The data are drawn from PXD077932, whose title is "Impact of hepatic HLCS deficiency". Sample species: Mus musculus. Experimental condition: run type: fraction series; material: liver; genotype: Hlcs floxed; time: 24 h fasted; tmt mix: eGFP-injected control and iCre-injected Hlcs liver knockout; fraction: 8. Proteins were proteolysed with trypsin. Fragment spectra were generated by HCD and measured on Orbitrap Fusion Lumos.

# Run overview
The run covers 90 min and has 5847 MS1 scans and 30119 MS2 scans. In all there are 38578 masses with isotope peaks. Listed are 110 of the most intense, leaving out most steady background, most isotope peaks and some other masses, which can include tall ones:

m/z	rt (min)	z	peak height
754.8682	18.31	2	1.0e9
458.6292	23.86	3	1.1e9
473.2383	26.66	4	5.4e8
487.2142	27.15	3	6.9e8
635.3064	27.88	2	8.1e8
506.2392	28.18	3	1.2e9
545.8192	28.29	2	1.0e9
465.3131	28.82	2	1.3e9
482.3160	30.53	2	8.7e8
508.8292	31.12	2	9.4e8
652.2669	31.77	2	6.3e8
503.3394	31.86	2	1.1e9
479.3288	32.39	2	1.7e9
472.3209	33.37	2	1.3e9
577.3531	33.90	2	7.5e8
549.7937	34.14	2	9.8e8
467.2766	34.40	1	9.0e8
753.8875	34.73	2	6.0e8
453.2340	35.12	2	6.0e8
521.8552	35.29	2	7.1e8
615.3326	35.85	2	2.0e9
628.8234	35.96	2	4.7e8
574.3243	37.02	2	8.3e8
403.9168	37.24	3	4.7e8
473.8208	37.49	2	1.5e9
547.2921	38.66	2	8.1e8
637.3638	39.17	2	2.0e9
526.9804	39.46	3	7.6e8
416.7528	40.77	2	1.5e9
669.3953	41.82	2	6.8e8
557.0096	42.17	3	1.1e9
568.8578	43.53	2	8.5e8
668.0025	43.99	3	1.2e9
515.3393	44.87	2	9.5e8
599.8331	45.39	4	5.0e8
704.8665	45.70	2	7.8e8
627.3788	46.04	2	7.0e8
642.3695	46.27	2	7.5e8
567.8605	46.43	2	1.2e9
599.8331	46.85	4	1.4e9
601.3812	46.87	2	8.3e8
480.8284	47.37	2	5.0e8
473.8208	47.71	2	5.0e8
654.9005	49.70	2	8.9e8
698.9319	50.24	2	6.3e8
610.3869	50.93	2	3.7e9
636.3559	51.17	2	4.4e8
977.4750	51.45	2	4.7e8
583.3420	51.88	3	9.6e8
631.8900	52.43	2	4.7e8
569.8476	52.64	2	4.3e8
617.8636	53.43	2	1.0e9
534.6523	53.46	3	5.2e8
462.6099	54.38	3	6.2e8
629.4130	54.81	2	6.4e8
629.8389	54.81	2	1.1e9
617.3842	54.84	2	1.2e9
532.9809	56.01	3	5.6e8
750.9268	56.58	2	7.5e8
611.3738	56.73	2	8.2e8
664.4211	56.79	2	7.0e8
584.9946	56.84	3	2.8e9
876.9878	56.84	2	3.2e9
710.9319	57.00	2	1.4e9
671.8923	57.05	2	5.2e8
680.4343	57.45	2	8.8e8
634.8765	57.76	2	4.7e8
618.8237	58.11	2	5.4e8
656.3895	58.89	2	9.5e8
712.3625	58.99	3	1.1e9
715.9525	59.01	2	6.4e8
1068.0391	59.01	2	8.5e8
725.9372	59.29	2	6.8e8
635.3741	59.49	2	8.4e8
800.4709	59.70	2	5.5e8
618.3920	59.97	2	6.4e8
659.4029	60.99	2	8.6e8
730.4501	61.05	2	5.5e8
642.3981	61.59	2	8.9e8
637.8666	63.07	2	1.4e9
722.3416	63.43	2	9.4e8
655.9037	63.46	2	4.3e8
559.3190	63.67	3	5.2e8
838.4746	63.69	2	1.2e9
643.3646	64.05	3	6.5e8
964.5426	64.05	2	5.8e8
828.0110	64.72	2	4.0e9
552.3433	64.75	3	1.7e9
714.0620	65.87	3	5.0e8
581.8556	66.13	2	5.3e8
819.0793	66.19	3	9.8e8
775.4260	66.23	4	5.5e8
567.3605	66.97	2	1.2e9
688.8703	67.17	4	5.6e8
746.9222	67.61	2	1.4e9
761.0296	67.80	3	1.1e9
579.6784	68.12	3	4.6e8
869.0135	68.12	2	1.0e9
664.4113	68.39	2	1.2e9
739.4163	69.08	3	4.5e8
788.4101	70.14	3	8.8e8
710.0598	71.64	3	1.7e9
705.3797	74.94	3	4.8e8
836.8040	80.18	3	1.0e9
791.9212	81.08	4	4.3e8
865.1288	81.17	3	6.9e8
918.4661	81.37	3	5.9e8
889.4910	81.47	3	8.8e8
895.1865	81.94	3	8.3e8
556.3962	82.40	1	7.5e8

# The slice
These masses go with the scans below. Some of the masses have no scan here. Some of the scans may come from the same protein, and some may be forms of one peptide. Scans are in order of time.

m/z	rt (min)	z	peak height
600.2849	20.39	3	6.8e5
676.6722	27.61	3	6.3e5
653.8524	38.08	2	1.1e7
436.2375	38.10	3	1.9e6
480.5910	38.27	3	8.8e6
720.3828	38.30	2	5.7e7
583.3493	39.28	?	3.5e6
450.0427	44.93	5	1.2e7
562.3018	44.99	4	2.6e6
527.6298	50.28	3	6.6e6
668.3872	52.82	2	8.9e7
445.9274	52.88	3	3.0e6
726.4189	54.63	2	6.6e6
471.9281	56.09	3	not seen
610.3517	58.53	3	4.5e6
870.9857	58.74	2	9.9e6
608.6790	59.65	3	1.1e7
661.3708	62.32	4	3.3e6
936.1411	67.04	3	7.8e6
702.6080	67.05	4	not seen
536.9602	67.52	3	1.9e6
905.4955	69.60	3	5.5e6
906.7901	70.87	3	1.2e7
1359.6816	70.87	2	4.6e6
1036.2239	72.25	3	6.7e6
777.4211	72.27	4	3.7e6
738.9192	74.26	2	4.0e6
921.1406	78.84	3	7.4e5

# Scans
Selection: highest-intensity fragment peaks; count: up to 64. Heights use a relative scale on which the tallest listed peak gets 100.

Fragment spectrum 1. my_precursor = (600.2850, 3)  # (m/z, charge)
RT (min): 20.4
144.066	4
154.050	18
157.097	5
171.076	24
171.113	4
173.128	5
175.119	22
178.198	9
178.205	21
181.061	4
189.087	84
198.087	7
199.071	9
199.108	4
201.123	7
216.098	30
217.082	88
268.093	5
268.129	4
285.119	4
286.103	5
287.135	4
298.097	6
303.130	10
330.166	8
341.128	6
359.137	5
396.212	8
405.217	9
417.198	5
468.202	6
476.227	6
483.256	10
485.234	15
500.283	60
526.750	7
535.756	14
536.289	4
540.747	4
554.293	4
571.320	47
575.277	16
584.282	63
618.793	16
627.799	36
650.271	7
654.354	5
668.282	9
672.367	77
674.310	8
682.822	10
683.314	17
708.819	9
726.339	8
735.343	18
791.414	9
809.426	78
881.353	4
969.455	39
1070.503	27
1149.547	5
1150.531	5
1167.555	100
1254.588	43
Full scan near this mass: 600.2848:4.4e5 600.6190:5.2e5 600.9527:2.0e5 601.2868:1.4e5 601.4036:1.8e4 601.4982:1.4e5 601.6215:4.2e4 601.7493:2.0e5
Best candidate: SEISQSPTC(cam)HTAPVER
Posterior probability: 99%
Peak labels: 1167.555 -> y10 | 217.082 -> b2 | 189.087 -> a2 | 809.426 -> y7 | 672.367 -> y6 | 584.282 -> y10++ | 500.283 -> y4 | 571.320 -> y5 | 1254.588 -> y11 | 969.455 -> y8 | 627.799 -> y11++ | 216.098 -> internal SQ | 1070.503 -> y9 | 175.119 -> y1 | 735.343 -> y13++ | 683.314 -> y12-NH3++ | 575.277 -> y10-H2O++ | 618.793 -> y11-H2O++ | 485.234 -> y8++ | 535.756 -> y9++ | 483.256 -> y4-NH3 | 682.822 -> y12-H2O++ | 303.130 -> internal SQS | 405.217 -> y7++ | 199.071 -> b2-H2O | 668.282 -> internal PTC(cam)HTA | 791.414 -> y7-H2O | 396.212 -> y7-H2O++ | 330.166 -> b3 | 726.339 -> y13-H2O++ | 526.750 -> y9-H2O++ | 198.087 -> internal SQ-H2O | 201.123 -> internal IS | 341.128 -> internal PTC(cam)-H2O | 476.227 -> y8-H2O++ | 298.097 -> internal C(cam)H | 173.128 -> internal IS-CO | 1149.547 -> y10-H2O | 654.354 -> y6-H2O | 1150.531 -> y10-NH3 | 359.137 -> internal PTC(cam) | 417.198 -> b4 | 554.293 -> y5-NH3 | 287.135 -> y2-NH3 | 199.108 -> internal PT | 171.113 -> internal PT-CO | 285.119 -> internal SQS-H2O

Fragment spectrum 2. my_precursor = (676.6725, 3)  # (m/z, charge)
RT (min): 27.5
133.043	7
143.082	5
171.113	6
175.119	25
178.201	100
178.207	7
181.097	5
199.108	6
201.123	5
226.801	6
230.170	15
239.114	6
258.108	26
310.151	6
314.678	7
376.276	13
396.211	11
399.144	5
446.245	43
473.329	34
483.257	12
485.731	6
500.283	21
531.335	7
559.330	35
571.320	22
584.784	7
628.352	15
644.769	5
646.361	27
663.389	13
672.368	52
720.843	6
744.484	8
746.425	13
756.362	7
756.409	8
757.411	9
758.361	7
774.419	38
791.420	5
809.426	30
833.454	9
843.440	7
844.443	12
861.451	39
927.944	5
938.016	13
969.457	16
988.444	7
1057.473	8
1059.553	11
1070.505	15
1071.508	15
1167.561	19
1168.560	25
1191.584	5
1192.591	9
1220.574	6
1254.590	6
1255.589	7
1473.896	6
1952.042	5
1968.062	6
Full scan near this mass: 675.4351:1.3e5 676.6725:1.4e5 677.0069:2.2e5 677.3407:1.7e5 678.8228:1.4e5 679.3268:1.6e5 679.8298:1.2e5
Compared with scan 1, the neutral mass is about 229.16 Da heavier. Shared peaks include scan 1's y4, y5, y6, y7, y8, y9, y10 and y11. Shifted by that mass: scan 1's b2 to 446.245, b3 to 559.330, b4 to 646.361.
Best candidate: (tmt)-SEISQSPTC(cam)HTAPVER
Posterior probability: 99%
Peak labels: 672.368 -> y6 | 446.245 -> b2 | 861.451 -> b6 | 774.419 -> b5 | 559.330 -> b3 | 809.426 -> y7 | 646.361 -> b4 | 175.119 -> y1 | 1168.560 -> y10 iso1 | 571.320 -> y5 | 500.283 -> y4 | 1167.561 -> y10 | 969.457 -> y8 | 628.352 -> b4-H2O | 230.170 -> cleaved tag | 1071.508 -> y9 iso1 | 1070.505 -> y9 | 746.425 -> a5 | 483.257 -> y4-NH3 | 1059.553 -> b8 | 396.211 -> y7-H2O++ | 833.454 -> a6 | 756.409 -> b5-H2O | 1255.589 -> y11 iso1 | 843.440 -> b6-H2O | 133.043 -> C(cam) immonium | 531.335 -> a3 | 310.151 -> internal HTA | 239.114 -> internal HT | 171.113 -> internal PT-CO | 1254.590 -> y11 | 199.108 -> internal PT | 181.097 -> internal PT-H2O | 201.123 -> internal IS | 399.144 -> internal TC(cam)H | 791.420 -> y7-H2O

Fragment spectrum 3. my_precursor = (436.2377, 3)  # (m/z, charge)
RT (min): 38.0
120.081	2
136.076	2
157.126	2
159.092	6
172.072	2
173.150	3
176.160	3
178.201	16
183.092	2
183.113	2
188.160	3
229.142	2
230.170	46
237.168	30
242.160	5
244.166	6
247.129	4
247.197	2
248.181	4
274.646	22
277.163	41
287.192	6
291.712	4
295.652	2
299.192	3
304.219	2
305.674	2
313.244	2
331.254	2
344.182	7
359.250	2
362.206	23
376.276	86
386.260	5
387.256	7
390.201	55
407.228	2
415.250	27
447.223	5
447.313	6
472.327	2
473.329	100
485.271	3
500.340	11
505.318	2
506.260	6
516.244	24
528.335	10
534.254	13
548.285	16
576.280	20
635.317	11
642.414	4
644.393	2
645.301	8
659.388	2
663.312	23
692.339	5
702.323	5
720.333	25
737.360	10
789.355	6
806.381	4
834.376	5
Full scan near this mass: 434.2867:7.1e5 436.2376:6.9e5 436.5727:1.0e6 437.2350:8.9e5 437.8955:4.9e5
Best candidate: (tmt)-C(cam)WSGNPK(tmt)
Posterior probability: 99%
Peak labels: 473.329 -> y2 | 376.276 -> y1 | 390.201 -> b1 | 230.170 -> cleaved tag | 237.168 -> y2++ | 720.333 -> b4 | 362.206 -> a1 | 663.312 -> b3 | 576.280 -> b2 | 548.285 -> a2 | 635.317 -> a3 | 645.301 -> b3-H2O | 159.092 -> W immonium | 692.339 -> a4 | 834.376 -> b5 | 702.323 -> b4-H2O | 806.381 -> a5 | 359.250 -> y1-NH3 | 172.072 -> internal GN | 644.393 -> y4

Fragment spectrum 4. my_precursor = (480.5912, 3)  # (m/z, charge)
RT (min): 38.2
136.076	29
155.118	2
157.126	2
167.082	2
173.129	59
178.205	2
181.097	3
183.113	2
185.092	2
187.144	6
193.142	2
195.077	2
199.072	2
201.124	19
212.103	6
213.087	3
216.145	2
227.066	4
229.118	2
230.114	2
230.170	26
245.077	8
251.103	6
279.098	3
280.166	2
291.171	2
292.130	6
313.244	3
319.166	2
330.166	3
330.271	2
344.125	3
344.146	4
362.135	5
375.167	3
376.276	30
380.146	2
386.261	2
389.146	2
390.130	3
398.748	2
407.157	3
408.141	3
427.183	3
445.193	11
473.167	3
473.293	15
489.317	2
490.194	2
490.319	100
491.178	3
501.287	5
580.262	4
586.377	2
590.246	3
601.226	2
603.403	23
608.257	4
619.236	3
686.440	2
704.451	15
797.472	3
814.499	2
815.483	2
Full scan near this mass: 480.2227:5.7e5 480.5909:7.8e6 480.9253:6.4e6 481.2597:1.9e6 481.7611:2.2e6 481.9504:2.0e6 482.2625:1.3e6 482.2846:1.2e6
Best candidate: TVEDYQTLNK(tmt)
Posterior probability: 99%
Peak labels: 490.319 -> y2 | 173.129 -> a2 | 376.276 -> y1 | 136.076 -> Y immonium | 230.170 -> cleaved tag | 603.403 -> y3 | 201.124 -> b2 | 704.451 -> y4 | 473.293 -> y2-NH3 | 445.193 -> b4 | 245.077 -> internal ED | 251.103 -> internal DY-CO | 292.130 -> internal YQ | 212.103 -> internal QT-H2O | 227.066 -> internal ED-H2O | 344.146 -> internal VED | 580.262 -> a5 | 608.257 -> b5 | 590.246 -> b5-H2O | 390.130 -> internal EDY-H2O | 330.166 -> b3 | 407.157 -> internal DYQ | 427.183 -> b4-H2O | 279.098 -> internal DY | 408.141 -> internal EDY | 815.483 -> y5-NH3 | 586.377 -> y3-NH3 | 229.118 -> internal VE | 814.499 -> y5-H2O | 183.113 -> b2-H2O | 686.440 -> y4-H2O | 230.114 -> internal QT

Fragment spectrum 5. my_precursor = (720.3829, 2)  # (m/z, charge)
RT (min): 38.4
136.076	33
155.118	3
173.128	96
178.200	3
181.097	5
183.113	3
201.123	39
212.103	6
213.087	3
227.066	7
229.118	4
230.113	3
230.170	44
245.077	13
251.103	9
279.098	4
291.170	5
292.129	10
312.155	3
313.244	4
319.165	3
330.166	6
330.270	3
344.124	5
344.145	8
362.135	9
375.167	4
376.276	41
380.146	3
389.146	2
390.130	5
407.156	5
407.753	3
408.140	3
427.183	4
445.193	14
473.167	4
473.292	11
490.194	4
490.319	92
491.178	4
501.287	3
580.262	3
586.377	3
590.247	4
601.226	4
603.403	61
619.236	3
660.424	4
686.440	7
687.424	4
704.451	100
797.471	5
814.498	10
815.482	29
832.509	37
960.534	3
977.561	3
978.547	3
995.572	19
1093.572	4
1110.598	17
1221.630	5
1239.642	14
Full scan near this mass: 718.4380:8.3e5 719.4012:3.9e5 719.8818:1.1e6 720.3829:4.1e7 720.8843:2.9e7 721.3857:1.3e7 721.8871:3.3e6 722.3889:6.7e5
Same neutral mass as scan 4, at another charge and at about the same time. Recurring here: scan 4's b2, b3, b4, y1, y2, y3 and y4.
Best candidate: TVEDYQTLNK(tmt)
Posterior probability: 99%
Peak labels: 704.451 -> y4 | 173.128 -> a2 | 490.319 -> y2 | 603.403 -> y3 | 230.170 -> cleaved tag | 376.276 -> y1 | 201.123 -> b2 | 832.509 -> y5 | 136.076 -> Y immonium | 815.482 -> y5-NH3 | 995.572 -> y6 | 1110.598 -> y7 | 1239.642 -> y8 | 445.193 -> b4 | 245.077 -> internal ED | 473.292 -> y2-NH3 | 814.498 -> y5-H2O | 292.129 -> internal YQ | 251.103 -> internal DY-CO | 344.145 -> internal VED | 227.066 -> internal ED-H2O | 686.440 -> y4-H2O | 212.103 -> internal QT-H2O | 330.166 -> b3 | 407.156 -> internal DYQ | 390.130 -> internal EDY-H2O | 1221.630 -> y8-H2O | 687.424 -> y4-NH3 | 229.118 -> internal VE | 1093.572 -> y7-NH3 | 427.183 -> b4-H2O | 279.098 -> internal DY | 590.247 -> b5-H2O | 408.140 -> internal EDY | 978.547 -> y6-NH3 | 183.113 -> b2-H2O | 407.753 -> y5-H2O++ | 230.113 -> internal QT | 312.155 -> b3-H2O | 586.377 -> y3-NH3 | 977.561 -> y6-H2O

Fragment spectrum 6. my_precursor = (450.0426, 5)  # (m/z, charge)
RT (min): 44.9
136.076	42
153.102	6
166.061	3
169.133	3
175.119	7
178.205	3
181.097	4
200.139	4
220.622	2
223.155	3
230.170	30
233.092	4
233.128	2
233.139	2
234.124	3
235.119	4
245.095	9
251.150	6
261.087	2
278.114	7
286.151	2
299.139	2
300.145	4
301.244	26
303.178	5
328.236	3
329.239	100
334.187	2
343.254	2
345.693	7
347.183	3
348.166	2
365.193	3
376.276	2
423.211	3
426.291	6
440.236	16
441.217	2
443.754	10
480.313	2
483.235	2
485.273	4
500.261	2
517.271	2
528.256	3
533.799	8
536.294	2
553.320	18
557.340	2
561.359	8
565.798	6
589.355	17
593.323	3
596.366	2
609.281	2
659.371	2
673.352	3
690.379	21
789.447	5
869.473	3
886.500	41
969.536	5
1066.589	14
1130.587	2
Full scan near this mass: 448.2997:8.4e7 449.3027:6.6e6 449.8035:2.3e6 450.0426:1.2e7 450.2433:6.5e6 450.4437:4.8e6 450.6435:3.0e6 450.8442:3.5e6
Best candidate: (tmt)-VPYYNIHPM(ox)PVHLHQR
Posterior probability: 99%
Peak labels: 329.239 -> b1 | 136.076 -> Y immonium | 886.500 -> y7 | 230.170 -> cleaved tag | 301.244 -> a1 | 690.379 -> y5 | 553.320 -> y4 | 589.355 -> b3 | 440.236 -> y3 | 1066.589 -> y9-CH4SO | 443.754 -> y7++ | 245.095 -> internal PM(ox) | 533.799 -> y9-CH4SO++ | 561.359 -> a3 | 278.114 -> internal YN | 345.693 -> y5++ | 175.119 -> y1 | 251.150 -> internal IH | 565.798 -> y9++ | 426.291 -> b2 | 969.536 -> y8-CH4SO | 789.447 -> y6 | 303.178 -> y2 | 485.273 -> y8-CH4SO++ | 235.119 -> internal HP | 869.473 -> y7-NH3 | 223.155 -> internal IH-CO | 528.256 -> internal YNIH | 423.211 -> y3-NH3 | 365.193 -> internal NIH | 673.352 -> y5-NH3 | 517.271 -> y8++ | 1130.587 -> y9 | 286.151 -> y2-NH3 | 334.187 -> internal PVH | 536.294 -> y4-NH3 | 220.622 -> y3++ | 441.217 -> internal PM(ox)PV

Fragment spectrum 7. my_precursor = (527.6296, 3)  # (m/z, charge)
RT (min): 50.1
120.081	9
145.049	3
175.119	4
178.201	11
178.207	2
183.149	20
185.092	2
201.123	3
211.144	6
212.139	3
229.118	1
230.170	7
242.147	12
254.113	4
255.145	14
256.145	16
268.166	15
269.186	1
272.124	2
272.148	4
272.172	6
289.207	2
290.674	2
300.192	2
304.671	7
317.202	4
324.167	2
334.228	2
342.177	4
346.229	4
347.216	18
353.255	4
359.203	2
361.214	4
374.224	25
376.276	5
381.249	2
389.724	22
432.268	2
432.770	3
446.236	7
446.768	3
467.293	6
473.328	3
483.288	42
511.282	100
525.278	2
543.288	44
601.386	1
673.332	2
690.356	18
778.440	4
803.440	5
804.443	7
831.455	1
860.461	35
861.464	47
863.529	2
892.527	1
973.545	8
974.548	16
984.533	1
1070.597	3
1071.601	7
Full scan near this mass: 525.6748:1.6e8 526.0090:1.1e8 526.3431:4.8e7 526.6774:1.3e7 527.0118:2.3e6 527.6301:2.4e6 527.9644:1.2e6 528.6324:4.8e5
Best candidate: (tmt)-SGHPLGLFPSSPR
Posterior probability: 99%
Peak labels: 511.282 -> b3 | 543.288 -> y5 | 483.288 -> a3 | 860.461 -> y8 | 374.224 -> b2 | 389.724 -> b6++ | 183.149 -> internal PL-CO | 690.356 -> y6 | 256.145 -> b3++ | 268.166 -> internal PLG | 255.145 -> y2-NH3 | 120.081 -> F immonium | 973.545 -> y9 | 230.170 -> cleaved tag | 446.236 -> y4 | 304.671 -> b4++ | 211.144 -> internal PL | 272.172 -> y2 | 803.440 -> y7 | 317.202 -> b1 | 361.214 -> b5++ | 272.148 -> y5++ | 342.177 -> y3-NH3 | 175.119 -> y1 | 778.440 -> b6 | 254.113 -> internal PSS-H2O | 346.229 -> a2 | 1070.597 -> y10 | 359.203 -> y3 | 673.332 -> y6-NH3 | 381.249 -> internal PLGL | 525.278 -> y5-H2O | 272.124 -> internal PSS | 185.092 -> internal PS | 289.207 -> a1

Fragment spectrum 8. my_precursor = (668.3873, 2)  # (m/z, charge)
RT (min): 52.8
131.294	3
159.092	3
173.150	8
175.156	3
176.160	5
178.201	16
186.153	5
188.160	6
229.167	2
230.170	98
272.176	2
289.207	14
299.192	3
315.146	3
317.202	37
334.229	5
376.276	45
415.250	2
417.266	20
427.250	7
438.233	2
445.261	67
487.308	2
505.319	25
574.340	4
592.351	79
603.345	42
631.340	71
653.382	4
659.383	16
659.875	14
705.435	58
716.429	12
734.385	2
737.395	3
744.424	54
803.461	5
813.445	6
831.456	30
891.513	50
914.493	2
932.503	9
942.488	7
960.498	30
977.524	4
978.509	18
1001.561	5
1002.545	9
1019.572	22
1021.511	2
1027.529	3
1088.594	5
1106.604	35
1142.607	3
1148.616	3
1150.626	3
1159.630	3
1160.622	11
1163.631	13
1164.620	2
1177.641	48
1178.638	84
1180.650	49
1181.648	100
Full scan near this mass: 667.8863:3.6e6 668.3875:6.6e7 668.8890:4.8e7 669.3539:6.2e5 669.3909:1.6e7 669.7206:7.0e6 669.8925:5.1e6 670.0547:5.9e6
Best candidate: (tmt)-SQWLSEK(tmt)
Posterior probability: 99%
Peak labels: 230.170 -> cleaved tag | 592.351 -> y3 | 631.340 -> b3 | 445.261 -> b2 | 705.435 -> y4 | 744.424 -> b4 | 891.513 -> y5 | 376.276 -> y1 | 603.345 -> a3 | 317.202 -> b1 | 831.456 -> b5 | 960.498 -> b6 | 505.319 -> y2 | 1019.572 -> y6 | 417.266 -> a2 | 659.383 -> precursor-H2O++ | 289.207 -> a1 | 659.875 -> precursor-NH3++ | 716.429 -> a4 | 1002.545 -> y6-NH3 | 932.503 -> a6 | 427.250 -> b2-H2O | 942.488 -> b6-H2O | 813.445 -> b5-H2O | 803.461 -> a5 | 1001.561 -> y6-H2O | 574.340 -> y3-H2O | 159.092 -> W immonium | 315.146 -> internal QW | 487.308 -> y2-H2O

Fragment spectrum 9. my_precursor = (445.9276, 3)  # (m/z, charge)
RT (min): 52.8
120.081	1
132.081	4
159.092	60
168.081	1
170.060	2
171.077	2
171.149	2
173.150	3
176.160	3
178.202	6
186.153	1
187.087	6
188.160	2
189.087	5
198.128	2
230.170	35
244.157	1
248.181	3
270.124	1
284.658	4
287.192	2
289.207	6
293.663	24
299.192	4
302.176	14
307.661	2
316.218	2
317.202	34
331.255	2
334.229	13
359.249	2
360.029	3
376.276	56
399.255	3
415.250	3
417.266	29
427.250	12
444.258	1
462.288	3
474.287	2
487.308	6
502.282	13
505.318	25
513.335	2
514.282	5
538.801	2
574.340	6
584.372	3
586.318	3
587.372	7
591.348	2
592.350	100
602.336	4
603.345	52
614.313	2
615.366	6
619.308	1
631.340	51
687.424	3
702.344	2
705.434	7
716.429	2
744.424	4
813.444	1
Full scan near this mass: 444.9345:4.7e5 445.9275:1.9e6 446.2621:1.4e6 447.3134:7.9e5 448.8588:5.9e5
The same neutral mass as scan 8, in a different charge state and at about the same time. Recurring here: scan 8's b1, b3, b4, y1, y2, y3 and y4.
Best candidate: (tmt)-SQWLSEK(tmt)
Posterior probability: 95%
Peak labels: 592.350 -> y3 | 159.092 -> W immonium | 376.276 -> y1 | 603.345 -> a3 | 631.340 -> b3 | 230.170 -> cleaved tag | 317.202 -> b1 | 417.266 -> a2 | 505.318 -> y2 | 427.250 -> b2-H2O | 705.434 -> y4 | 487.308 -> y2-H2O | 289.207 -> a1 | 574.340 -> y3-H2O | 744.424 -> b4 | 687.424 -> y4-H2O | 614.313 -> b3-NH3 | 716.429 -> a4 | 359.249 -> y1-NH3 | 813.444 -> b5-H2O | 244.157 -> y2-H2O++

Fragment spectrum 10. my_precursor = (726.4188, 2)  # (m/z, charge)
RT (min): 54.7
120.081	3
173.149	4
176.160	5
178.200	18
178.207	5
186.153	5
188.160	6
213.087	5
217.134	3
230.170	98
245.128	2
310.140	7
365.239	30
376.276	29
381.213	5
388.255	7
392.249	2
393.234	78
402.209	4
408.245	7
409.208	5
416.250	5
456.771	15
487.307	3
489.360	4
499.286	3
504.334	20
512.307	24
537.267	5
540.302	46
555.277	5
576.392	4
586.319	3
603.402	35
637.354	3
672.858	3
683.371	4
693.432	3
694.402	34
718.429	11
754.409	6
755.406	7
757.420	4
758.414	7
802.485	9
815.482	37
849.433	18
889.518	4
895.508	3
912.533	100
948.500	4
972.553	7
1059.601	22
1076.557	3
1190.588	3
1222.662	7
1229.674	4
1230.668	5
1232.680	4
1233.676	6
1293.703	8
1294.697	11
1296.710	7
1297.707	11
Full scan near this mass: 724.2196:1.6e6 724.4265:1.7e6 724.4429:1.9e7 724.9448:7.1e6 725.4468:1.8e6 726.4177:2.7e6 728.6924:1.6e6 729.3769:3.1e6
Best candidate: (tmt)-YFPPDVQK(tmt)
Posterior probability: 99%
Peak labels: 912.533 -> y6 | 230.170 -> cleaved tag | 393.234 -> b1 | 540.302 -> b2 | 815.482 -> y5 | 603.402 -> y3 | 365.239 -> a1 | 376.276 -> y1 | 512.307 -> a2 | 1059.601 -> y7 | 504.334 -> y2 | 849.433 -> b5 | 456.771 -> y6++ | 718.429 -> y4 | 408.245 -> y5++ | 310.140 -> internal PPD | 409.208 -> internal PPDV | 537.267 -> internal PPDVQ | 213.087 -> internal PD | 948.500 -> b6 | 637.354 -> b3 | 487.307 -> y2-NH3 | 895.508 -> y6-NH3 | 120.081 -> F immonium | 217.134 -> internal FP-CO | 1076.557 -> b7 | 245.128 -> internal FP

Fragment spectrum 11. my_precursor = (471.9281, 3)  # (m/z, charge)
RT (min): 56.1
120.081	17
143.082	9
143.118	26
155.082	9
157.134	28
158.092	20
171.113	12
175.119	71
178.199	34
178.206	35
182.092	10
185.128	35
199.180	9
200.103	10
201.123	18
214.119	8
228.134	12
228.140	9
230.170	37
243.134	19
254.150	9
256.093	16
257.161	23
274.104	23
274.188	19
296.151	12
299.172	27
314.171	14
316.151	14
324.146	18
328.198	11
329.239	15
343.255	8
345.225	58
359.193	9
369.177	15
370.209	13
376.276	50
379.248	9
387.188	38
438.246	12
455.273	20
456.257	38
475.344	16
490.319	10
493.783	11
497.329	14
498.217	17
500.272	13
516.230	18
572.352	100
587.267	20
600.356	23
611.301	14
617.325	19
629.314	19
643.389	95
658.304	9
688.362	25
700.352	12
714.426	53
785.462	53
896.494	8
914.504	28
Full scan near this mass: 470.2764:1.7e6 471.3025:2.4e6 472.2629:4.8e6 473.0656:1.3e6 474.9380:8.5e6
Best candidate: LASDIEAAAVQAVR
Posterior probability: 99%
Peak labels: 572.352 -> y5 | 643.389 -> y6 | 175.119 -> y1 | 345.225 -> y3 | 785.462 -> y8 | 714.426 -> y7 | 387.188 -> b4 | 456.257 -> y4-NH3 | 185.128 -> b2 | 914.504 -> y9 | 157.134 -> a2 | 299.172 -> internal AVQ | 143.118 -> internal AV-CO | 274.104 -> internal ASD | 257.161 -> y2-NH3 | 158.092 -> y1-NH3 | 455.273 -> y4-H2O | 274.188 -> y2 | 243.134 -> internal IE | 629.314 -> b6 | 256.093 -> internal ASD-H2O | 369.177 -> b4-H2O | 611.301 -> b6-H2O | 316.151 -> internal SDI | 314.171 -> internal IEA | 500.272 -> b5 | 370.209 -> internal AAVQ | 171.113 -> internal AV | 228.134 -> internal VQ | 700.352 -> b7 | 328.198 -> y3-NH3 | 200.103 -> internal QA | 359.193 -> a4 | 143.082 -> internal AA | 254.150 -> b3-H2O | 896.494 -> y9-H2O | 214.119 -> internal AAA

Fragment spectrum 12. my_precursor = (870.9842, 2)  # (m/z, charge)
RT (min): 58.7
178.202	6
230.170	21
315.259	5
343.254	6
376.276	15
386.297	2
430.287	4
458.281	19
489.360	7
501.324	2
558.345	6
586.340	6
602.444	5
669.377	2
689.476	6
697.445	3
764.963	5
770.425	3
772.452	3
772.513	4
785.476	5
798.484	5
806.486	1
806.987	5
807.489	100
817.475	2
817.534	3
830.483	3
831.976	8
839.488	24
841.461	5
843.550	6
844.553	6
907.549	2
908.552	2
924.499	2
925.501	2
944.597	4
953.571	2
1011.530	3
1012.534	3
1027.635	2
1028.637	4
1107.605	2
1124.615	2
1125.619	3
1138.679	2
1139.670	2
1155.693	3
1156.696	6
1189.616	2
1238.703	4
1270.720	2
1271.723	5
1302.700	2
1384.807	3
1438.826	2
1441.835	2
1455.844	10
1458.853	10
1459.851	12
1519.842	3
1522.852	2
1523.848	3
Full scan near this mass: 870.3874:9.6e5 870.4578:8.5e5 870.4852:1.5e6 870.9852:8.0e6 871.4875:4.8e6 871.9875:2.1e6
Best candidate: (tmt)-LDQM(ox)TAM(ox)SLLK(tmt)
Posterior probability: 99%
Peak labels: 230.170 -> cleaved tag | 458.281 -> b2 | 376.276 -> y1 | 489.360 -> y2 | 558.345 -> a3 | 844.553 -> y6-CH4SO iso1 | 586.340 -> b3 | 843.550 -> y6-CH4SO | 343.254 -> b1 | 689.476 -> y4 | 315.259 -> a1 | 841.461 -> b6-CH4SO | 602.444 -> y3 | 772.513 -> y5-CH4SO | 944.597 -> y7-CH4SO | 430.287 -> a2 | 770.425 -> b5-CH4SO | 669.377 -> b4-CH4SO | 908.552 -> y6 iso1 | 907.549 -> y6

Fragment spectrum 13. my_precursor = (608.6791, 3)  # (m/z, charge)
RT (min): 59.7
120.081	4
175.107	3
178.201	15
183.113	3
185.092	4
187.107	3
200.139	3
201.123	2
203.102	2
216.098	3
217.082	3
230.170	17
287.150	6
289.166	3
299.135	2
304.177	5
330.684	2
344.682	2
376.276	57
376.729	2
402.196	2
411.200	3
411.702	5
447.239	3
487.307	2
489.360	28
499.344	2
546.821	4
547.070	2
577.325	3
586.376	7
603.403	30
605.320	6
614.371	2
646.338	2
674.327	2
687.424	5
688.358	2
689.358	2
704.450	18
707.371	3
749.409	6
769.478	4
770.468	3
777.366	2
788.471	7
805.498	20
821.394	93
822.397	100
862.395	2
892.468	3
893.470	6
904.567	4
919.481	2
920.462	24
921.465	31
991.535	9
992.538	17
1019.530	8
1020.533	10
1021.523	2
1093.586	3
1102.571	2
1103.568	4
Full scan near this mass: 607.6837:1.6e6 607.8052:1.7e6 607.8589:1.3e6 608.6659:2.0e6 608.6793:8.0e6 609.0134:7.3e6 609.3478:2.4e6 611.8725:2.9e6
Best candidate: FRGPFTDVVTTNLK(tmt)
Posterior probability: 99%
Peak labels: 821.394 -> b7 | 376.276 -> y1 | 603.403 -> y3 | 489.360 -> y2 | 920.462 -> b8 | 805.498 -> y5 | 704.450 -> y4 | 230.170 -> cleaved tag | 991.535 -> a9 | 1019.530 -> b9 | 586.376 -> y3-NH3 | 788.471 -> y5-NH3 | 605.320 -> b5 | 287.150 -> b2-NH3 | 687.424 -> y4-NH3 | 304.177 -> b2 | 120.081 -> F immonium | 185.092 -> internal TT-H2O | 904.567 -> y6 | 577.325 -> a5 | 892.468 -> a8 | 183.113 -> internal VT-H2O | 175.107 -> internal TT-CO | 217.082 -> internal TD | 411.200 -> b7++ | 216.098 -> internal TN | 201.123 -> internal VT | 402.196 -> b7-H2O++ | 1102.571 -> b10-H2O | 203.102 -> internal TT | 344.682 -> b6-H2O++ | 688.358 -> b6-H2O

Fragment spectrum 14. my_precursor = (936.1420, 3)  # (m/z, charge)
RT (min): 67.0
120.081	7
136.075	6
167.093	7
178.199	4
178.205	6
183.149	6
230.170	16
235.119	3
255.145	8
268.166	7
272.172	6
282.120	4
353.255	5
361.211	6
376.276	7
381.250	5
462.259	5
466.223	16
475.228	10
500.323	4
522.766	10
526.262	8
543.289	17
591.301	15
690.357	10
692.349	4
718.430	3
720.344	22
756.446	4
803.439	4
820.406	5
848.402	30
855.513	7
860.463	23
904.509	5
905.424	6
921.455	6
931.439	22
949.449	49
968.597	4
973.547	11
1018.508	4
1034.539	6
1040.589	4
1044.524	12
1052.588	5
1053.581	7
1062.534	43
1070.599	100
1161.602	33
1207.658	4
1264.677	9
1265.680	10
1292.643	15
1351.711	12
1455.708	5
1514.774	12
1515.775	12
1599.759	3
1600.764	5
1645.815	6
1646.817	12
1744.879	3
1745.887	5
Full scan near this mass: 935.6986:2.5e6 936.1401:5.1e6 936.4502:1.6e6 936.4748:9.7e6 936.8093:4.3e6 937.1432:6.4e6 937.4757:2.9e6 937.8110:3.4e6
Relative to scan 7, this peptide measures about 1225.54 Da heavier. Shared peaks include scan 7's y2, y5, y6, y7, y8, y9 and y10. Shifted by that mass: that scan's b2 to 1599.759 (b12 here).
Best candidate: (tmt)-MTEEQTLVMYSGHPLGLFPSSPR
Posterior probability: 99%
Peak labels: 1070.599 -> y10 | 949.449 -> b6 | 1062.534 -> b7 | 1161.602 -> b8 | 848.402 -> b5 | 860.463 -> y8 | 931.439 -> b6-H2O | 720.344 -> b4 | 543.289 -> y5 | 230.170 -> cleaved tag | 591.301 -> b3 | 1292.643 -> b9 | 1351.711 -> y13 | 1646.817 -> y15 iso1 | 1515.775 -> y14 iso1 | 1044.524 -> b7-H2O | 1514.774 -> y14 | 973.547 -> y9 | 690.357 -> y6 | 1265.680 -> y12 iso1 | 1264.677 -> y12 | 526.262 -> y5-NH3 | 255.145 -> y2-NH3 | 120.081 -> F immonium | 268.166 -> internal PLG | 1053.581 -> y10-NH3 | 1645.815 -> y15 | 136.075 -> Y immonium | 272.172 -> y2 | 361.211 -> b1 | 921.455 -> a6 | 1034.539 -> a7 | 820.406 -> a5 | 1745.887 -> y16 iso1 | 1052.588 -> y10-H2O | 381.250 -> internal PLGL | 462.259 -> b2 | 1455.708 -> b10 | 1600.764 -> b12 iso1 | 1207.658 -> y11 | 692.349 -> a4 | 282.120 -> internal SGH | 803.439 -> y7 | 235.119 -> internal HP | 1744.879 -> y16 | 1599.759 -> b12
Probably mixed in: (tmt)-IVNEAVIWGGEVK(tmt) [z=2] - 376.276 -> y1 | 718.430 -> y5 | 756.446 -> b5 | 855.513 -> b6 | 904.509 -> y6 | 968.597 -> b7

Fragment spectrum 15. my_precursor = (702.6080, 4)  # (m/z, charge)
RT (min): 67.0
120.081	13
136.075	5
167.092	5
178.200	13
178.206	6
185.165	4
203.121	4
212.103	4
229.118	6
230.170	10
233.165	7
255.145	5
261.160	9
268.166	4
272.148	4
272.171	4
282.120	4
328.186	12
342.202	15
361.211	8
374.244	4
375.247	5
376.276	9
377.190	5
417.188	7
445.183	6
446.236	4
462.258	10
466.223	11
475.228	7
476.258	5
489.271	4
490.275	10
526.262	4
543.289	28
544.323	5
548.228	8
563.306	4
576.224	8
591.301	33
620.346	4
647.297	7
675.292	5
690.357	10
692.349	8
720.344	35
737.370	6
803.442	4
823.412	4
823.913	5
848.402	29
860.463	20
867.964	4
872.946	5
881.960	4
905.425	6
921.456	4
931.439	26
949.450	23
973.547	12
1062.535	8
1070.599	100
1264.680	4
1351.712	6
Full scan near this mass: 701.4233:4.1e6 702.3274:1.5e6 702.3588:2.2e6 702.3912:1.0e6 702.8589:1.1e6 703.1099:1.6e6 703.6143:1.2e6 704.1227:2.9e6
Best candidate: (tmt)-MTEEQTLVMYSGHPLGLFPSSPR isolated at M+1
Posterior probability: 99%
Peak labels: 1070.599 -> y10 | 720.344 -> b4 | 591.301 -> b3 | 848.402 -> b5 | 543.289 -> y5 | 931.439 -> b6-H2O | 949.450 -> b6 | 860.463 -> y8 | 120.081 -> F immonium | 973.547 -> y9 | 690.357 -> y6 | 230.170 -> cleaved tag | 462.258 -> b2 | 261.160 -> internal LF | 692.349 -> a4 | 1062.535 -> b7 | 361.211 -> b1 | 233.165 -> internal LF-CO | 1351.712 -> y13 | 445.183 -> internal YSGH | 823.913 -> y15++ iso1 | 255.145 -> y2-NH3 | 872.946 -> y16++ | 136.075 -> Y immonium | 1264.680 -> y12 | 282.120 -> internal SGH | 446.236 -> y4 | 803.442 -> y7 | 563.306 -> a3 | 823.412 -> y15++ | 268.166 -> internal PLG | 921.456 -> a6 | 272.171 -> y2 | 272.148 -> y5++ | 526.262 -> y5-NH3

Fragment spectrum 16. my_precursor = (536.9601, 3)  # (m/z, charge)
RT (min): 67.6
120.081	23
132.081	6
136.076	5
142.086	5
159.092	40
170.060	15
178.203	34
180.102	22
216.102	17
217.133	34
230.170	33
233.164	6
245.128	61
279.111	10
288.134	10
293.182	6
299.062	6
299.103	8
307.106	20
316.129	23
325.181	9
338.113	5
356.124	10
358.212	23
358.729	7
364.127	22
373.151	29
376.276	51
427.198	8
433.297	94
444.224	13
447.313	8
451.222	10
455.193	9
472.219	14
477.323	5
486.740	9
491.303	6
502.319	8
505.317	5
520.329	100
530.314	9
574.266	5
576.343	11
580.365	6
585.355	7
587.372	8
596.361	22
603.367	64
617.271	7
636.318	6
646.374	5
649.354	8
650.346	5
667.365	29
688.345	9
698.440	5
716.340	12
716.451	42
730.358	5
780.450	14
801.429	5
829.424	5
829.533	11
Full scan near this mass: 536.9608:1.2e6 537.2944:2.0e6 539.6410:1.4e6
Best candidate: WEGVPFILM(ox)SGK(tmt)
Posterior probability: 99%
Peak labels: 520.329 -> y3 | 433.297 -> y2 | 603.367 -> y4-CH4SO | 245.128 -> internal PF | 376.276 -> y1 | 716.451 -> y5-CH4SO | 159.092 -> W immonium | 217.133 -> internal PF-CO | 230.170 -> cleaved tag | 373.151 -> b3 | 667.365 -> y4 | 316.129 -> b2 | 358.212 -> internal PFI | 120.081 -> F immonium | 472.219 -> b4 | 780.450 -> y5 | 444.224 -> a4 | 716.340 -> b6 | 829.533 -> y6-CH4SO | 288.134 -> a2 | 688.345 -> a6 | 325.181 -> y4-H2O++ | 502.319 -> y3-H2O | 649.354 -> y4-H2O | 829.424 -> b7 | 801.429 -> a7

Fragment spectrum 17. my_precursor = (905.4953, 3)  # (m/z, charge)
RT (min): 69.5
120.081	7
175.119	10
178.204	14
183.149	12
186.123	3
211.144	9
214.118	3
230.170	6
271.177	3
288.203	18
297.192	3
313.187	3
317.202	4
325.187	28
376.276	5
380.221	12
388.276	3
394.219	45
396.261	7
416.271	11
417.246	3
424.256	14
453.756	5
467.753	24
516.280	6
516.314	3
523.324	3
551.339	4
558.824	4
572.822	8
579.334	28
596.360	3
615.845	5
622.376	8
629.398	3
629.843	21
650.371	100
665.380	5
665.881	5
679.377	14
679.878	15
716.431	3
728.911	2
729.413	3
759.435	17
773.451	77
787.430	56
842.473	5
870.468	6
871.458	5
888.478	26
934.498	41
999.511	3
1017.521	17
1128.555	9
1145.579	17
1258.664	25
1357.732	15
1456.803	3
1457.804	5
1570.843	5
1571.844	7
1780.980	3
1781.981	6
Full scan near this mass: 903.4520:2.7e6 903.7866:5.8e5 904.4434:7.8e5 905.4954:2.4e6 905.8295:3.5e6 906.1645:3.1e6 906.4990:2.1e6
Best candidate: (tmt)-SVYAHFPINVVIQEN(deam)GSLVEIR
Posterior probability: 99%
Peak labels: 650.371 -> b4 | 773.451 -> y7 | 787.430 -> b5 | 394.219 -> b5++ | 934.498 -> b6 | 579.334 -> b3 | 325.187 -> internal PIN | 888.478 -> y8 | 467.753 -> b6++ | 629.843 -> b9++ | 288.203 -> y2 | 759.435 -> a5 | 1017.521 -> y9 | 1145.579 -> y10 | 1357.732 -> precursor++ | 679.878 -> b10++ iso1 | 679.377 -> b10++ | 424.256 -> internal PINV | 183.149 -> internal PI-CO | 416.271 -> b2 | 175.119 -> y1 | 211.144 -> internal PI | 1128.555 -> y10-NH3 | 572.822 -> b8++ | 622.376 -> a4 | 120.081 -> F immonium | 1571.844 -> y14 iso1 | 870.468 -> y8-H2O | 1781.981 -> y16 iso1 | 516.280 -> b7++ | 230.170 -> cleaved tag | 1570.843 -> y14 | 842.473 -> y15++ | 1457.804 -> b11 iso1 | 871.458 -> y8-NH3 | 317.202 -> b1 | 551.339 -> a3 | 516.314 -> y4 | 388.276 -> a2 | 1780.980 -> y16 | 186.123 -> internal NV-CO | 523.324 -> internal PINVV | 1456.803 -> b11 | 716.431 -> y6 | 729.413 -> b11++ iso1 | 629.398 -> y5 | 214.118 -> internal NV | 417.246 -> y3 | 999.511 -> y9-H2O | 313.187 -> internal NVV | 271.177 -> y2-NH3 | 728.911 -> b11++

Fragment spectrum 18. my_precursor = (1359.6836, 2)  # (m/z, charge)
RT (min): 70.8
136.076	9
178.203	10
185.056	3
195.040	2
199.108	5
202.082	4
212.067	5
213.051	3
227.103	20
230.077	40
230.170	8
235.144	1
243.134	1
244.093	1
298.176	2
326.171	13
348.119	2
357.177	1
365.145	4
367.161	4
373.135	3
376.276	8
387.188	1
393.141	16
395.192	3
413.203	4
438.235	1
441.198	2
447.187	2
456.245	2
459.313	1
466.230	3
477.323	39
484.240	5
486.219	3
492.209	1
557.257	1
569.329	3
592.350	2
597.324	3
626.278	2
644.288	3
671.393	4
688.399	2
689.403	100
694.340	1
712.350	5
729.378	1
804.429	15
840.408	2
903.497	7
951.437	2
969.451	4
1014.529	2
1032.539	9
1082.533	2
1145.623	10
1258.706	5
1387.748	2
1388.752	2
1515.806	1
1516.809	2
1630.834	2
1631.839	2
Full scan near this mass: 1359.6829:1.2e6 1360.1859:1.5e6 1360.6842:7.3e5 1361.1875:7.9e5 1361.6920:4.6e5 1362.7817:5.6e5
Best candidate: DNYVPEVSALDQEIIEVDPDTK(tmt)
Posterior probability: 99%
Peak labels: 689.403 -> y4 | 230.077 -> b2 | 477.323 -> y2 | 227.103 -> internal PE | 393.141 -> b3 | 804.429 -> y5 | 326.171 -> internal VPE | 1145.623 -> y8 | 1032.539 -> y7 | 136.076 -> Y immonium | 230.170 -> cleaved tag | 376.276 -> y1 | 903.497 -> y6 | 212.067 -> b2-H2O | 199.108 -> internal PE-CO | 484.240 -> internal PEVSA | 1258.706 -> y9 | 671.393 -> y4-H2O | 365.145 -> a3 | 413.203 -> internal PEVS | 202.082 -> a2 | 597.324 -> internal PEVSAL | 373.135 -> internal DQE | 213.051 -> b2-NH3 | 486.219 -> internal LDQE | 592.350 -> y3 | 1388.752 -> y10 iso1 | 1014.529 -> y7-H2O | 1631.839 -> y12 iso1 | 441.198 -> internal EVDP | 1516.809 -> y11 iso1 | 1387.748 -> y10 | 1630.834 -> y12 | 1515.806 -> y11 | 492.209 -> b4 | 244.093 -> internal DQ | 459.313 -> y2-H2O | 357.177 -> internal LDQ | 387.188 -> internal EVSA | 243.134 -> internal EI

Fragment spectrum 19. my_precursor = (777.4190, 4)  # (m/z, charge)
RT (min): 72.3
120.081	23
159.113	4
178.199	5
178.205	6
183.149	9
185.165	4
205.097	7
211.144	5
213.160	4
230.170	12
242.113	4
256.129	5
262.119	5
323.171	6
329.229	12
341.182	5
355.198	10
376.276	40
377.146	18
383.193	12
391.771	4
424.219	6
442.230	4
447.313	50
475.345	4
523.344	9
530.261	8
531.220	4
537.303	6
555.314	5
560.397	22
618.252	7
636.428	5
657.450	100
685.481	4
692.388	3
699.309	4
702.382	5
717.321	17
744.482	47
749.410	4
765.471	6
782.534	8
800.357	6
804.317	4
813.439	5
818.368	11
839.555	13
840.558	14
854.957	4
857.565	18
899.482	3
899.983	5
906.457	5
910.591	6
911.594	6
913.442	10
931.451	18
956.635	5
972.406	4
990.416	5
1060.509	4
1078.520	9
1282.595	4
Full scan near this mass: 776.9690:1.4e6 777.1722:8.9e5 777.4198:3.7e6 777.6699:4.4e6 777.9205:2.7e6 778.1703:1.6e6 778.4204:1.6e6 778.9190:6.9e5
Best candidate: FGGDPGSVTIFGESAGGESVSVLVLSPLAK(tmt)
Posterior probability: 99%
Peak labels: 657.450 -> y4 | 447.313 -> y2 | 744.482 -> y5 | 376.276 -> y1 | 120.081 -> F immonium | 560.397 -> y3 | 857.565 -> y6 | 377.146 -> b4 | 931.451 -> b10 | 717.321 -> b8 | 840.558 -> y6-H2O iso1 | 839.555 -> y6-H2O | 230.170 -> cleaved tag | 329.229 -> y4++ | 818.368 -> b9 | 913.442 -> b10-H2O | 183.149 -> internal PL-CO | 1078.520 -> b11 | 618.252 -> b7 | 205.097 -> b2 | 800.357 -> b9-H2O | 211.144 -> internal PL | 262.119 -> b3 | 555.314 -> internal PGSVTI | 341.182 -> internal PGSV | 956.635 -> y7 | 213.160 -> internal VL | 699.309 -> b8-H2O | 185.165 -> internal VL-CO | 531.220 -> b6 | 442.230 -> internal PGSVT | 242.113 -> internal PGS | 1060.509 -> b11-H2O

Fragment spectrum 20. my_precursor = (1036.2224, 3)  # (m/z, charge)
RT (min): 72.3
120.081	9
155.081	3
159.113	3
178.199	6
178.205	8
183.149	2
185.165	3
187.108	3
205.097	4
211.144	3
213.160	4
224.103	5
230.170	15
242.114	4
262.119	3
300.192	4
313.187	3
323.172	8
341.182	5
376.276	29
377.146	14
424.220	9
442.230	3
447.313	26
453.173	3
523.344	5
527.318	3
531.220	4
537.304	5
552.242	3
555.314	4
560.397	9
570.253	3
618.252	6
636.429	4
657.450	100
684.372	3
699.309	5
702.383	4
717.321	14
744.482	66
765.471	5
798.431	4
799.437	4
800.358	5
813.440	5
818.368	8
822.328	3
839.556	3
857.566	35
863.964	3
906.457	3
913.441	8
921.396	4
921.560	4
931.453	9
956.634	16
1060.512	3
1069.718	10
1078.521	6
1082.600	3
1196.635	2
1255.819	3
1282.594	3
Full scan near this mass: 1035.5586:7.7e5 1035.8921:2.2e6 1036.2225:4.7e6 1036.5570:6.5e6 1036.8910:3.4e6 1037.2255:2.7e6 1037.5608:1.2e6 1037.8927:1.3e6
Same neutral mass as scan 19, in a different charge state and at about the same time. The peaks in common include scan 19's b11, y1, y2, y3, y4, y5, y6 and y7.
Best candidate: FGGDPGSVTIFGESAGGESVSVLVLSPLAK(tmt)
Posterior probability: 99%
Peak labels: 657.450 -> y4 | 744.482 -> y5 | 857.566 -> y6 | 376.276 -> y1 | 447.313 -> y2 | 956.634 -> y7 | 230.170 -> cleaved tag | 717.321 -> b8 | 377.146 -> b4 | 1069.718 -> y8 | 120.081 -> F immonium | 931.453 -> b10 | 560.397 -> y3 | 818.368 -> b9 | 913.441 -> b10-H2O | 618.252 -> b7 | 1078.521 -> b11 | 800.358 -> b9-H2O | 224.103 -> internal PGS-H2O | 341.182 -> internal PGSV | 699.309 -> b8-H2O | 555.314 -> internal PGSVTI | 205.097 -> b2 | 531.220 -> b6 | 242.114 -> internal PGS | 300.192 -> internal SVL | 213.160 -> internal VL | 185.165 -> internal VL-CO | 442.230 -> internal PGSVT | 187.108 -> internal SV | 159.113 -> internal SV-CO | 262.119 -> b3 | 1255.819 -> y10 | 155.081 -> internal PG | 1060.512 -> b11-H2O | 839.556 -> y6-H2O | 211.144 -> internal PL | 183.149 -> internal PL-CO

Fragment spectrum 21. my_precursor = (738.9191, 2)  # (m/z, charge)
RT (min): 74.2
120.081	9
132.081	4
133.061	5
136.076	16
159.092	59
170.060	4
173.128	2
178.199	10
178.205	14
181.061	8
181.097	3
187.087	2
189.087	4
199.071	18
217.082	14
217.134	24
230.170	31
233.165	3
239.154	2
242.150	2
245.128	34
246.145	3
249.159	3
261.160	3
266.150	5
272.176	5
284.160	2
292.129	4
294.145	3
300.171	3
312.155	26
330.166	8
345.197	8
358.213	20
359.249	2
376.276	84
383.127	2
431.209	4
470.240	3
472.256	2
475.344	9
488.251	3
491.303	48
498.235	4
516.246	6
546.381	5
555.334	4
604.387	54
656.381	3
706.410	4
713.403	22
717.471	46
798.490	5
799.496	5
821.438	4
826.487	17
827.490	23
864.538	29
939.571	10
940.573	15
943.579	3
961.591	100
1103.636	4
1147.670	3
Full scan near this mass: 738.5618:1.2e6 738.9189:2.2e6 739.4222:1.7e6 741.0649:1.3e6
Best candidate: ESLWPFLIDK(tmt)
Posterior probability: 99%
Peak labels: 961.591 -> y6 | 376.276 -> y1 | 159.092 -> W immonium | 604.387 -> y3 | 491.303 -> y2 | 717.471 -> y4 | 245.128 -> internal PF | 230.170 -> cleaved tag | 864.538 -> y5 | 312.155 -> b3-H2O | 217.134 -> internal PF-CO | 358.213 -> internal PFL | 199.071 -> b2-H2O | 217.082 -> b2 | 120.081 -> F immonium | 330.166 -> b3 | 516.246 -> b4 | 272.176 -> internal LW-CO | 431.209 -> internal WPF | 189.087 -> a2 | 498.235 -> b4-H2O | 300.171 -> internal LW | 233.165 -> internal FL-CO | 943.579 -> y6-H2O | 488.251 -> a4 | 1147.670 -> y7 | 261.160 -> internal FL | 359.249 -> y1-NH3

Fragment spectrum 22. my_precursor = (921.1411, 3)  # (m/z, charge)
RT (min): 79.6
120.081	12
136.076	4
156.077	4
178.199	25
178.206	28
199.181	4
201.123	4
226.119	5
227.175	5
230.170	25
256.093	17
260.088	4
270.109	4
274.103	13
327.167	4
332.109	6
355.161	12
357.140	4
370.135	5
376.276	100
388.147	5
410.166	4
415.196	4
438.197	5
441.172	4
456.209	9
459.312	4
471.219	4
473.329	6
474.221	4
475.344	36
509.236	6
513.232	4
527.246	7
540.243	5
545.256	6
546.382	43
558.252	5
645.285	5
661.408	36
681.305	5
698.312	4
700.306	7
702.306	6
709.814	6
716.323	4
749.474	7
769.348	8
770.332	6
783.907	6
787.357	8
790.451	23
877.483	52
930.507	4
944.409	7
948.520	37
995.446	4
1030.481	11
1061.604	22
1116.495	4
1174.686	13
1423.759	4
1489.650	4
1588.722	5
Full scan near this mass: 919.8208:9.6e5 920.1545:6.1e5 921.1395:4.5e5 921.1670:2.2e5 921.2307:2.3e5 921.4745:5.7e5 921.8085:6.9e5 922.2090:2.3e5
Best candidate: unassigned

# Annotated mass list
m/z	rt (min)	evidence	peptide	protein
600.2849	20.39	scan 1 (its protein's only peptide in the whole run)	SEISQSPTC(cam)HTAPVER	Zfyve16 (rests on one peptide)
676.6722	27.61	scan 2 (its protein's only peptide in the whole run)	(tmt)-SEISQSPTC(cam)HTAPVER	Zfyve16 (rests on one peptide)
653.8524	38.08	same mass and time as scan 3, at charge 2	(tmt)-C(cam)WSGNPK(tmt)	Uroc1
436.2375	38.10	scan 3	(tmt)-C(cam)WSGNPK(tmt)	Uroc1
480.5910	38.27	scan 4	TVEDYQTLNK(tmt)	H6pd
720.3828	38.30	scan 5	TVEDYQTLNK(tmt)	H6pd
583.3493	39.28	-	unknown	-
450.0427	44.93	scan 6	(tmt)-VPYYNIHPM(ox)PVHLHQR	H6pd
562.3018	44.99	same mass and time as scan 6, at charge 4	(tmt)-VPYYNIHPM(ox)PVHLHQR	H6pd
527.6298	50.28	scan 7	(tmt)-SGHPLGLFPSSPR	Uroc1
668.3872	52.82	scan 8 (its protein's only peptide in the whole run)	(tmt)-SQWLSEK(tmt)	Gstm3 (or a close relative) (rests on one peptide)
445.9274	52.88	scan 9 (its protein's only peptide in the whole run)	(tmt)-SQWLSEK(tmt)	Gstm3 (or a close relative) (rests on one peptide)
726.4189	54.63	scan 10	(tmt)-YFPPDVQK(tmt)	Uroc1
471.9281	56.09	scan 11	LASDIEAAAVQAVR	H6pd
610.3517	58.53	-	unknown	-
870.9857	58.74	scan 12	(tmt)-LDQM(ox)TAM(ox)SLLK(tmt)	Ces1e
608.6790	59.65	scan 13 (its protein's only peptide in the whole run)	FRGPFTDVVTTNLK(tmt)	Vapb (rests on one peptide)
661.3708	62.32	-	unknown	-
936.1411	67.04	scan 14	(tmt)-MTEEQTLVMYSGHPLGLFPSSPR	Uroc1
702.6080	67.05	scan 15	(tmt)-MTEEQTLVMYSGHPLGLFPSSPR isolated at M+1	Uroc1
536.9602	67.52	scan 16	WEGVPFILM(ox)SGK(tmt)	H6pd
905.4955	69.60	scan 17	(tmt)-SVYAHFPINVVIQEN(deam)GSLVEIR	Rpl9
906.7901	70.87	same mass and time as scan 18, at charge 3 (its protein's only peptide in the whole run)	DNYVPEVSALDQEIIEVDPDTK(tmt)	Rps17 (rests on one peptide)
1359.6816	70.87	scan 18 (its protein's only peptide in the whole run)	DNYVPEVSALDQEIIEVDPDTK(tmt)	Rps17 (rests on one peptide)
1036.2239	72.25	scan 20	FGGDPGSVTIFGESAGGESVSVLVLSPLAK(tmt)	Ces1e
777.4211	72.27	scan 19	FGGDPGSVTIFGESAGGESVSVLVLSPLAK(tmt)	Ces1e
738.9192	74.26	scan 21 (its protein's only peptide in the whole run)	ESLWPFLIDK(tmt)	Mat2b (rests on one peptide)
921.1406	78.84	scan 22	unknown	-

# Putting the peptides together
- Scans 3, 7, 10, 14 and 15: 4 peptides of Urocanate hydratase (Uroc1, Q8VC12). These scans cover residues 51-58, 148-170 and 635-641 of its 676 residues.
- Scans 4, 5, 6, 11 and 16: 4 peptides of GDH/6PGL endoplasmic bifunctional protein (H6pd, Q8CFX1). These scans cover residues 110-119, 346-357, 565-578 and 644-659 of its 789 residues.
- Scans 12, 19 and 20: 2 peptides of Carboxylesterase 1E (Ces1e, Q64176). These scans cover residues 209-238 and 372-382 of its 562 residues.